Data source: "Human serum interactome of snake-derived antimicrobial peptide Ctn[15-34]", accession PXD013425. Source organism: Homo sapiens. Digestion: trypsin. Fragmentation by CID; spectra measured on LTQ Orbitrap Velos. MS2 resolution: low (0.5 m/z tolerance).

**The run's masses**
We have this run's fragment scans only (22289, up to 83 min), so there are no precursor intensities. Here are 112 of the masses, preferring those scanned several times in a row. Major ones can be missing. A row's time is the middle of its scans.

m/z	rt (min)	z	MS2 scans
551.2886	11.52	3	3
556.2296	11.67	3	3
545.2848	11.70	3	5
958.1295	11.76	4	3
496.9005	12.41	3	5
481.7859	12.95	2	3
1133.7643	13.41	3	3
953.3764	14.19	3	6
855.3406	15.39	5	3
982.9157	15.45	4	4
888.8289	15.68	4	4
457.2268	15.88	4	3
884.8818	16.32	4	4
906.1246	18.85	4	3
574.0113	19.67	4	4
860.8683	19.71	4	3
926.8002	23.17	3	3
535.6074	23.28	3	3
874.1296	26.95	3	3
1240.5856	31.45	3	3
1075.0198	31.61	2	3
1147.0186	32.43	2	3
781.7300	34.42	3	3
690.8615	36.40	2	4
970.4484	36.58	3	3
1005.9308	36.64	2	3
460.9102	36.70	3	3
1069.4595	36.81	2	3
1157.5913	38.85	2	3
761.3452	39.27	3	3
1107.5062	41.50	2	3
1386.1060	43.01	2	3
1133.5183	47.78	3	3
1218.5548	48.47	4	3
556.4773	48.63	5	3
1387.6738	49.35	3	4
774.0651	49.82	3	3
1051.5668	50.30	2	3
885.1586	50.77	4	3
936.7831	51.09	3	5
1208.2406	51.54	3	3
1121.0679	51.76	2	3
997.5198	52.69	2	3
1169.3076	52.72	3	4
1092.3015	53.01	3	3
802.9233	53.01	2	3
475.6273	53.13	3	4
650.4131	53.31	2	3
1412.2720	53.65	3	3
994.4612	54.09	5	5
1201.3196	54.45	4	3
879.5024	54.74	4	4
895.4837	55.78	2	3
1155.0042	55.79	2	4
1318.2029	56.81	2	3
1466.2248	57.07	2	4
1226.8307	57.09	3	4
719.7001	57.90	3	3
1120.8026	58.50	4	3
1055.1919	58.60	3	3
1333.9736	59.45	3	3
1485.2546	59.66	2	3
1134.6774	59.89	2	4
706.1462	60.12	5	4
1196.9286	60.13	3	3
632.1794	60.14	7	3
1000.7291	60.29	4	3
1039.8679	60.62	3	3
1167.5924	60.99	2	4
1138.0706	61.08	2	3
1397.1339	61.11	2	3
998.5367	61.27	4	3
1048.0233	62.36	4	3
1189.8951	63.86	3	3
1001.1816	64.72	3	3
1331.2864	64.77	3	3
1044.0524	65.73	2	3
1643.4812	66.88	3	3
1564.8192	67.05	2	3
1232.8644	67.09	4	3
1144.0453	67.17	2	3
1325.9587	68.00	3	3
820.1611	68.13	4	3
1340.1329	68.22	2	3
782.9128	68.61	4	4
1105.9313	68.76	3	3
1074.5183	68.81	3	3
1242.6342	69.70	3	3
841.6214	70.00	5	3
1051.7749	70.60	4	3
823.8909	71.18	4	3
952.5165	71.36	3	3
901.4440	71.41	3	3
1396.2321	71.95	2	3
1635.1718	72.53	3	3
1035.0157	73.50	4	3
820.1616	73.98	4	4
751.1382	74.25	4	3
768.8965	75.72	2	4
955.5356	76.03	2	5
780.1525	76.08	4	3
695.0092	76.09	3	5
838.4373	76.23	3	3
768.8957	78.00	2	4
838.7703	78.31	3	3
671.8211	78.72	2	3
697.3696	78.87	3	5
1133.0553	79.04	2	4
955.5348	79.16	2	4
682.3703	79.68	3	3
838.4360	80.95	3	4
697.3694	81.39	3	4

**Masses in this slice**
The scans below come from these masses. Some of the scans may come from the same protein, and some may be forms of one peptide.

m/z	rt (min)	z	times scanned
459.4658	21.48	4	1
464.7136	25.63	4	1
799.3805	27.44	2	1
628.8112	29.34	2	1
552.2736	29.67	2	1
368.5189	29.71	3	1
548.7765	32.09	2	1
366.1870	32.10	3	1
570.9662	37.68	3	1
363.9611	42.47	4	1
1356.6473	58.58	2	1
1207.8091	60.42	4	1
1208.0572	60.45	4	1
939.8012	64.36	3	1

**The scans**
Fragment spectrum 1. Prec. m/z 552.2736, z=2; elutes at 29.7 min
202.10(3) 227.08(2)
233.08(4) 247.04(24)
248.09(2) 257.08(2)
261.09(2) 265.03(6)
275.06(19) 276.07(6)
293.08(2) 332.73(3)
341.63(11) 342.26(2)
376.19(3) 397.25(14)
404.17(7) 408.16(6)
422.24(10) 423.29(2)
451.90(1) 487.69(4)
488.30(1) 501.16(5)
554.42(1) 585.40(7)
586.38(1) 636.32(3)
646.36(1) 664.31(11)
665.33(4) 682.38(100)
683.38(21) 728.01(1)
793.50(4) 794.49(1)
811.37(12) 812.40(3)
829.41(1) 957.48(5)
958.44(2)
What it could be: {"EYEPYFKK": "near certain, 99%"}
Matched peaks: y5 at 682.38; y5 M+1 at 683.38; b2-18 or y2 at 275.06; y6-18^2 at 397.25; y6 or b6-18 at 811.37; y5^2 at 341.63; b5-18 at 664.31; y3 or b3 at 422.24; y4 at 585.40; b3-18 at 404.17; a2 at 265.03; b4-18 at 501.16; y7^2 at 487.69; y6-18 at 793.50; b2 at 293.08; y4 M+1 at 586.38

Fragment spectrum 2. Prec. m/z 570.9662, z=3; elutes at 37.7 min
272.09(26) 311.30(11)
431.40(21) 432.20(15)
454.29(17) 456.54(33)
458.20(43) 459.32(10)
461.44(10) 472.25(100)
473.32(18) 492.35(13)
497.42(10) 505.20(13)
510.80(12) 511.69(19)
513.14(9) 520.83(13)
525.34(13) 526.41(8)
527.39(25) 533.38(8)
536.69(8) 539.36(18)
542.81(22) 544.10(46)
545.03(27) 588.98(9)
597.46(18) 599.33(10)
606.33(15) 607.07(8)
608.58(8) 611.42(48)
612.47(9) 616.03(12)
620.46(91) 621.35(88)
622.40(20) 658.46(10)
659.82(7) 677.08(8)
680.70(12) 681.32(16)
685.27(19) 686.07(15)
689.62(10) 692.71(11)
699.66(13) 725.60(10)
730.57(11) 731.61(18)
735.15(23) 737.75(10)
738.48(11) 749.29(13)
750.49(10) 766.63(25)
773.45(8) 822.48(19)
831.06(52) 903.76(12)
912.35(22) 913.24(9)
What it could be: {"AKLHIDEMDSVPTVR": "very likely, 90%"}
Matched peaks: y4 at 472.25; b11^2 at 620.46; b11-18^2 at 611.42; b9^2 at 527.39; y4 M+1 at 473.32; y4-18 at 454.29; y6 at 658.46; y7 at 773.45; b12-18^2 at 659.82

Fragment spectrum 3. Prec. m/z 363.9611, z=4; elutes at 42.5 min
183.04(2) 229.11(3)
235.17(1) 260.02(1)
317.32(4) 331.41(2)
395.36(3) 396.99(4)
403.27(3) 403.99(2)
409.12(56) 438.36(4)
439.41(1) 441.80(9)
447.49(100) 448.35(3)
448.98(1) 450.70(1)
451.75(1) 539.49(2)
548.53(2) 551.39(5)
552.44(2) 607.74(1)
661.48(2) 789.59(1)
What it could be: {"LDFREIQIYKK": "very likely, 90%"}
Matched peaks: y10^3 at 447.49; y9^3 at 409.12; y4 at 551.39; y3 at 438.36; y6^2 at 396.99; b2 at 229.11; y4 M+1 at 552.44; y3 M+1 at 439.41

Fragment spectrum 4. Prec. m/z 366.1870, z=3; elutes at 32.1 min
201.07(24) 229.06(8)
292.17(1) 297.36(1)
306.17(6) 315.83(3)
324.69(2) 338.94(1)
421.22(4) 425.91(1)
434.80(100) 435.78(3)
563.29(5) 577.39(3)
What it could be: {"DIYKGVDMR": "near certain, 99%"}
Matched peaks: y7^2 at 434.80; a2 at 201.07; b2 at 229.06; y2 at 306.17; y3 at 421.22

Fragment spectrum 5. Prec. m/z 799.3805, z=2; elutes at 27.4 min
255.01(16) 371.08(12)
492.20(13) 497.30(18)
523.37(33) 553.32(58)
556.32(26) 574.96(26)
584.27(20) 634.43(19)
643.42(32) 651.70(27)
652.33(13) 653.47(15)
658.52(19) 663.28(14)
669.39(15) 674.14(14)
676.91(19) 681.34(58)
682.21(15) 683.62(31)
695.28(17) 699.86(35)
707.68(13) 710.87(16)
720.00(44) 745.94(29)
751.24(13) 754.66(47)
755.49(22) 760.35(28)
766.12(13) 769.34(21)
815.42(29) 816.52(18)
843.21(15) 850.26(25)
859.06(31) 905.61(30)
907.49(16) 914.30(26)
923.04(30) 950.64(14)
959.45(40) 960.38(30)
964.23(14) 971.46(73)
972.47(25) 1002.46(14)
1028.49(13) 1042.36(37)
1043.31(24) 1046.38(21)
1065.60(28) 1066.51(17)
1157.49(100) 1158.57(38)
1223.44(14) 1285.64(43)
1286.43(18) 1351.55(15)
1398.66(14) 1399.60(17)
What it could be: {"AQLKDAGVYEC[+57.0215]ESK": "near certain, 99%"}
Matched peaks: y10 at 1157.49; y8 at 971.46; y11 at 1285.64; y10 M+1 at 1158.57; y9 at 1042.36; y12^2 at 699.86; y4 at 523.37; y11^2 at 643.42; y6 at 815.42; b5 at 556.32; y7 at 914.30; y8 M+1 at 972.47; y9 M+1 at 1043.31; y6 M+1 at 816.52; y12 at 1398.66; y5 at 652.33

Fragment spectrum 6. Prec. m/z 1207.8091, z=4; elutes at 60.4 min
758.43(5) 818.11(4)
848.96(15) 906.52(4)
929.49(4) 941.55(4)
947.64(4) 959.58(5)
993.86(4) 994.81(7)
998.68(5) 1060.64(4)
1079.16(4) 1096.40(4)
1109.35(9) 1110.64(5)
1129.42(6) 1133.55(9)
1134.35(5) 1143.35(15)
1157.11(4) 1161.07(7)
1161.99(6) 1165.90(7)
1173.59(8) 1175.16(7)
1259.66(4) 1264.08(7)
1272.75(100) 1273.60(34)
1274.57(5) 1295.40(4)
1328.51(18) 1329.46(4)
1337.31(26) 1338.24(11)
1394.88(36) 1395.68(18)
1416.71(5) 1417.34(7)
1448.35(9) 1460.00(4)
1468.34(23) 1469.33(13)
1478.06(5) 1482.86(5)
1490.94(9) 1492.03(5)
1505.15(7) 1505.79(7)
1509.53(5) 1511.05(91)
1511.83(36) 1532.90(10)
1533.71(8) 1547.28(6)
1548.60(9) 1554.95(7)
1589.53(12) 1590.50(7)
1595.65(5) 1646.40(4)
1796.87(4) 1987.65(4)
What it could be: {"AVQPGETYTYKWNILEFDEPTENDAQC[+57.0215]LTRPYYSDVDIMR": "very likely, 90%"}
Matched peaks: y21^2 at 1272.75; y37^3 at 1511.05; y23^2 at 1394.88; y22^2 at 1337.31; y24^2 at 1468.34; y21^3 at 848.96; b19^2 or y9-18 at 1143.35; y26^2 at 1589.53; y25^2 at 1532.90; y18^2 at 1109.35; y19^2 at 1173.59; y12^2 at 758.43; b10 at 1110.64; b9-18 at 929.49

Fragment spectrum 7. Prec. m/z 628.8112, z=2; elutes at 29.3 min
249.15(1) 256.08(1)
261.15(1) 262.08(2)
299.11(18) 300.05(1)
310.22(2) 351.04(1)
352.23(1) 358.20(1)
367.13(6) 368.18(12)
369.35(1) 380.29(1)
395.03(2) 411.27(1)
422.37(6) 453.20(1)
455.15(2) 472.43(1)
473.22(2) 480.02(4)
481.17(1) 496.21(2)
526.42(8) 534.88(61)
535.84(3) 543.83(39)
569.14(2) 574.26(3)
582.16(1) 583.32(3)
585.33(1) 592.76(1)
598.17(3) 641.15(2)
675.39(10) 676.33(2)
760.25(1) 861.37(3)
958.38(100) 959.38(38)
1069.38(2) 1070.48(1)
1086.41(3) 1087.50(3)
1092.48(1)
What it could be: {"AVQPGETYTYK": "near certain, 99%"}
Matched peaks: y8 at 958.38; y9-18^2 at 534.88; y9^2 at 543.83; y8 M+1 at 959.38; b3 at 299.11; a4 at 368.18; y5 at 675.39; y7-18^2 at 422.37; y4 at 574.26; y7 at 861.37; y9 at 1086.41; y9-17 at 1069.38; y5 M+1 at 676.33; b5 at 453.20; y9-17 M+1 at 1070.48

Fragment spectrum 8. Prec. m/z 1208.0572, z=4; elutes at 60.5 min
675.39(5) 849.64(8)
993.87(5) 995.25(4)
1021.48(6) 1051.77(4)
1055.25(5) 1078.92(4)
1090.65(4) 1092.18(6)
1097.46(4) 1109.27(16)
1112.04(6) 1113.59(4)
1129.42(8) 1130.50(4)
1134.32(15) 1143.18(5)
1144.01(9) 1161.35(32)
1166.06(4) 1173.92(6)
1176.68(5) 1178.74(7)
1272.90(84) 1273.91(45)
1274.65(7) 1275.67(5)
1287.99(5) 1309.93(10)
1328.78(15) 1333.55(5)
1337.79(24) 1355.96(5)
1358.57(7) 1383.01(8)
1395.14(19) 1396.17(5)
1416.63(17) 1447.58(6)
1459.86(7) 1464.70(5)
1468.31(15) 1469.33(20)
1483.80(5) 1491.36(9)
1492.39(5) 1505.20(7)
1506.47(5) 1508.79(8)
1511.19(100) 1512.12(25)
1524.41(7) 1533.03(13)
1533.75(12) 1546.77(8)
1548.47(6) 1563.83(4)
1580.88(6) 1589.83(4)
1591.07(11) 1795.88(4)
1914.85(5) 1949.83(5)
Relative to scan 6, the neutral mass is about 0.99 Da heavier. Recurring here: scan 6's y21^2, y22^2, y23^2, y25^2, y26^2 and y37^3.
What it could be: {"AVQPGETYTYKWNILEFDEPTEN[+0.9840]DAQC[+57.0215]LTRPYYSDVDIMR": "toss-up, 60%", "AVQPGETYTYKWNILEFDEPTENDAQ[+0.9840]C[+57.0215]LTRPYYSDVDIMR": "long shot, 25%"}
The site of the modification is ambiguous.
Matched peaks (first sequence): y37^3 at 1511.19; y21^2 at 1272.90; y9 at 1161.35; y22^2 at 1337.79; y23^2 at 1395.14; y34^3 at 1416.63; y32^3 or y22-18^2 at 1328.78; y25^2 at 1533.03; y33^3 at 1383.01; b19^2 at 1143.18; y26^2 at 1589.83

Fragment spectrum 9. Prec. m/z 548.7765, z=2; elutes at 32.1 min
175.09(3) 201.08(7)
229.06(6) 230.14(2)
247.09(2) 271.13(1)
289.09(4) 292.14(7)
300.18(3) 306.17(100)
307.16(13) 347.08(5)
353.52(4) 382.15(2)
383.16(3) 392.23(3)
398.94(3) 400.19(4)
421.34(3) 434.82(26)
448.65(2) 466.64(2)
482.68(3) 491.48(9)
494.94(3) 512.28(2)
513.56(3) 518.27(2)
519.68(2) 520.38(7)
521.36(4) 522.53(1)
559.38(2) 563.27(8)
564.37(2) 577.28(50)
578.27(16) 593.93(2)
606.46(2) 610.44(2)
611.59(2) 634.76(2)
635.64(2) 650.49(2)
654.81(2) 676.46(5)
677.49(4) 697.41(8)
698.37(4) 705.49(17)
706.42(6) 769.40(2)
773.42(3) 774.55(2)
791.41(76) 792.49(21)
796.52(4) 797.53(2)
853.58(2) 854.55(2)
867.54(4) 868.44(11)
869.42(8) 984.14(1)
Same neutral mass as scan 4, in a different charge state and at about the same time. Shared peaks include scan 4's b2, y2, y3 and y7^2.
What it could be: {"DIYKGVDMR": "near certain, 99%"}
Matched peaks: y2 at 306.17; b7 at 791.41; y5 at 577.28; y7^2 at 434.82; b7 M+1 at 792.49; y6 at 705.49; y5 M+1 at 578.27; y7 at 868.44; y8^2 at 491.48; y7 M+1 at 869.42; a2 at 201.08; b2 at 229.06; y6 M+1 at 706.42; b6 at 676.46; y1 at 175.09; b7-18 at 773.42; y3 at 421.34; b3 at 392.23

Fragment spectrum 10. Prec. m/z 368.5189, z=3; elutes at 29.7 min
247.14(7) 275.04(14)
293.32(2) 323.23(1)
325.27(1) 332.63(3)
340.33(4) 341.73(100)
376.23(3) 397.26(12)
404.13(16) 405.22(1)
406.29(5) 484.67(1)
What it could be: {"EYEPYFKK": "very likely, 90%"}
Matched peaks: y5^2 or b5^2 at 341.73; b3-18 or y3-18 at 404.13; y2 or b2-18 at 275.04; y6-18^2 at 397.26

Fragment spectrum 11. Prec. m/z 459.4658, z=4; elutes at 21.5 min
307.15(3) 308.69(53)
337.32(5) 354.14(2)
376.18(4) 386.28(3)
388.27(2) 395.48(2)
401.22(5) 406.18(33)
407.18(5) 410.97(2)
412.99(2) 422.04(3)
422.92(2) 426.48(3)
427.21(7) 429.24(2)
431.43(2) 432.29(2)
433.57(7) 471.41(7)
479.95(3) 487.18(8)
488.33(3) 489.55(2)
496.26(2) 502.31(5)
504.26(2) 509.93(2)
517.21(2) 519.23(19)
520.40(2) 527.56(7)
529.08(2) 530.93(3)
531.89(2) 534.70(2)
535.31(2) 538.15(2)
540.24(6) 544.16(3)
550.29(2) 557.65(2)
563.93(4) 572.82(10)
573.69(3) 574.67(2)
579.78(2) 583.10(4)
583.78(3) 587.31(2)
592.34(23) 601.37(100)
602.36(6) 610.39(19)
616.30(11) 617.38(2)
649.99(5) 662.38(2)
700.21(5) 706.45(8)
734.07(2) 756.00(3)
What it could be: {"EGGKDAC[+57.0215]KGDSGGPLVC[+57.0215]K": "near certain, 99%"}
Matched peaks: b13-18^2 at 601.37; y5^2 at 308.69; y3 at 406.18; b13^2 at 610.39; y4 at 519.23; y5 at 616.30; b12-18^2 at 572.82; b15-18^2 at 706.45; b5 at 487.18; y3 M+1 at 407.18; y2 at 307.15; b5 M+1 at 488.33; y4 M+1 at 520.40; y5 M+1 at 617.38

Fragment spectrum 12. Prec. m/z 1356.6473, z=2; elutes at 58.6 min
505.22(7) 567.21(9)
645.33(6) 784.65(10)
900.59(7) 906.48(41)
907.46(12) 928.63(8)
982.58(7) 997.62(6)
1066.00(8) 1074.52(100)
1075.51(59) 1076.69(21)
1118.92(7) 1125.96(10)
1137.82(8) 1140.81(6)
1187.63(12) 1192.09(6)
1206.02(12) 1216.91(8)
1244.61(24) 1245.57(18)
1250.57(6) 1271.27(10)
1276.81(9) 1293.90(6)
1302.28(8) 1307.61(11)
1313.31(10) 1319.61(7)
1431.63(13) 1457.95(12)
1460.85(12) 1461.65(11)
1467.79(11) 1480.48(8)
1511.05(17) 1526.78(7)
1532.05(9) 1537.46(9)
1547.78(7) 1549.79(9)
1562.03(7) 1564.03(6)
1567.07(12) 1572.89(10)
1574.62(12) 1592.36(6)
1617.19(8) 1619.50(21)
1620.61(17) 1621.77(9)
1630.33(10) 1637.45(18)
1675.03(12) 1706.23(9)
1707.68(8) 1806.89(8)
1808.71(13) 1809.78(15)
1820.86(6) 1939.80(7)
What it could be: {"LQEGGSVTMTC[+57.0215]SSEGLPAPEIFWSK as its M+1 isotope": "very likely, 90%"}
Matched peaks: y9 at 1074.52; y9 M+1 at 1075.51; y7 at 906.48; y11 at 1244.61; y11 M+1 at 1245.57; b16 at 1637.45; y16 M+1 at 1809.78; y16 at 1808.71; y7 M+1 at 907.46; y10 at 1187.63; y13 at 1460.85; b14 at 1467.79; y4 at 567.21; y15 at 1707.68; y17 at 1939.80; y14 at 1547.78

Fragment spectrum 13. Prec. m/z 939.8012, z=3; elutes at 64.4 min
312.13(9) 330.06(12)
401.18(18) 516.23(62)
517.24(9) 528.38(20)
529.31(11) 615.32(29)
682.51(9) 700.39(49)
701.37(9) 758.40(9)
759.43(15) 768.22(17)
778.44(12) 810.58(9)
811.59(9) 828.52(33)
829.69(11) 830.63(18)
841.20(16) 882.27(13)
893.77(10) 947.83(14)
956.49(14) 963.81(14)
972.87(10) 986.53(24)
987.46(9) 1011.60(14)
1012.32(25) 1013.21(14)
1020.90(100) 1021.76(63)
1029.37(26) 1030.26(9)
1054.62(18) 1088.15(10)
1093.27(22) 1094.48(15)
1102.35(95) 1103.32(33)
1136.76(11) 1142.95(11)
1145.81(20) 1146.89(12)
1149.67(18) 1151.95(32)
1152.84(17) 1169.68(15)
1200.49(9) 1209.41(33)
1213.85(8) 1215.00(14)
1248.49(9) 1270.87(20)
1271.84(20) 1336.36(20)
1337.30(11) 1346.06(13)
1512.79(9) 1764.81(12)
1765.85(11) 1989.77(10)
What it could be: {"C[+39.9949]SVADVYPFDRLEIDLLKGDHLMK": "very likely, 85%"}
Matched peaks: y17^2 at 1020.90; y18^2 at 1102.35; b5 at 516.23; y6 at 700.39; y7 at 828.52; y20^2 at 1209.41; y19^2 at 1151.95; b6 at 615.32; b17-18^2 at 986.53; y18-18^2 at 1093.27; b20^2 at 1145.81; b23^2 at 1336.36; y4 at 528.38; b22^2 at 1270.87; y9 at 1054.62; b4 at 401.18; y19^3 or b13^2 at 768.22; y14^2 at 841.20; y10 at 1169.68; b13-18^2 at 759.43; y17-18^2 at 1011.60; b15^2 at 882.27; b7 at 778.44; b3 at 330.06; b20-18^2 at 1136.76; y7 M+1 at 829.69; b19^2 at 1088.15; b5 M+1 at 517.24; y6 M+1 at 701.37; b3-18 at 312.13

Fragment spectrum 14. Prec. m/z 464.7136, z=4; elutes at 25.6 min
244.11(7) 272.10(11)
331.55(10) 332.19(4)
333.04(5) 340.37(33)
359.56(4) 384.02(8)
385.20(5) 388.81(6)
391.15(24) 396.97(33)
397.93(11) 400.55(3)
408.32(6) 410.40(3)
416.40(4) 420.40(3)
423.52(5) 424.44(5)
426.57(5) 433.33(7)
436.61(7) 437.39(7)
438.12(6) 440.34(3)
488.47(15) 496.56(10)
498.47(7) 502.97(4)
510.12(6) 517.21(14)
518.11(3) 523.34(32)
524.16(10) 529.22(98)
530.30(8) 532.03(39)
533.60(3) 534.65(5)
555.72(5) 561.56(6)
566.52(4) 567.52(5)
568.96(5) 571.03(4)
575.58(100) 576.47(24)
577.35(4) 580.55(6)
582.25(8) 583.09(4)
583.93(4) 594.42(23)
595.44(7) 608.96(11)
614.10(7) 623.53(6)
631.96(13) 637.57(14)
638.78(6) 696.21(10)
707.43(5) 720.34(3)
What it could be: {"[-17.0265]-QC[+57.0215]GHQISAC[+57.0215]HRDIYK": "near certain, 99%"}
Matched peaks: y9^2 at 575.58; y13^3 at 529.22; y8^2 at 532.03; y10^2 at 631.96; b2 at 272.10; y7^2 at 496.56; y11^2 at 696.21; y7^3 at 331.55; y9^3 at 384.02; a2 at 244.11; b6 at 707.43

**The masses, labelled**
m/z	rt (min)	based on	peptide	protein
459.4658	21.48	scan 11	EGGKDAC[+57.0215]KGDSGGPLVC[+57.0215]K	KLKB1
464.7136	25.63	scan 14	[-17.0265]-QC[+57.0215]GHQISAC[+57.0215]HRDIYK	KLKB1
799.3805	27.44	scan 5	AQLKDAGVYEC[+57.0215]ESK	VCAM1
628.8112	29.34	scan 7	AVQPGETYTYK	F5
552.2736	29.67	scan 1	EYEPYFKK	F5
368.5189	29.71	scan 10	EYEPYFKK	F5
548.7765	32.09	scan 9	DIYKGVDMR	KLKB1
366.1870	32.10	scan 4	DIYKGVDMR	KLKB1
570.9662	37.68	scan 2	AKLHIDEMDSVPTVR	VCAM1
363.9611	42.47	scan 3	LDFREIQIYKK	APOB
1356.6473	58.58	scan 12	LQEGGSVTMTC[+57.0215]SSEGLPAPEIFWSK as its M+1 isotope	VCAM1
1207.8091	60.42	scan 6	AVQPGETYTYKWNILEFDEPTENDAQC[+57.0215]LTRPYYSDVDIMR	F5
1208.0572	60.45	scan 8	AVQPGETYTYKWNILEFDEPTEN[+0.9840]DAQC[+57.0215]LTRPYYSDVDIMR (uncertain)	F5, if the peptide is right
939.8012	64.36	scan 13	C[+39.9949]SVADVYPFDRLEIDLLKGDHLMK	VCAM1

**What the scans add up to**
- Scans 1, 6, 7 and 10: 3 peptides of Coagulation factor V (F5, P12259). These scans cover residues 68-75 and 474-513 of its 2224 residues. Scan 8 may belong here too.
- Scans 2, 5, 12 and 13: 4 peptides of Vascular cell adhesion protein 1 (VCAM1, P19320). These scans cover residues 137-160, 197-211, 236-260 and 658-671 of its 739 residues.
- Scans 4, 9, 11 and 14: 3 peptides of Plasma kallikrein (KLKB1, P03952). These scans cover residues 103-122 and 568-585 of its 638 residues.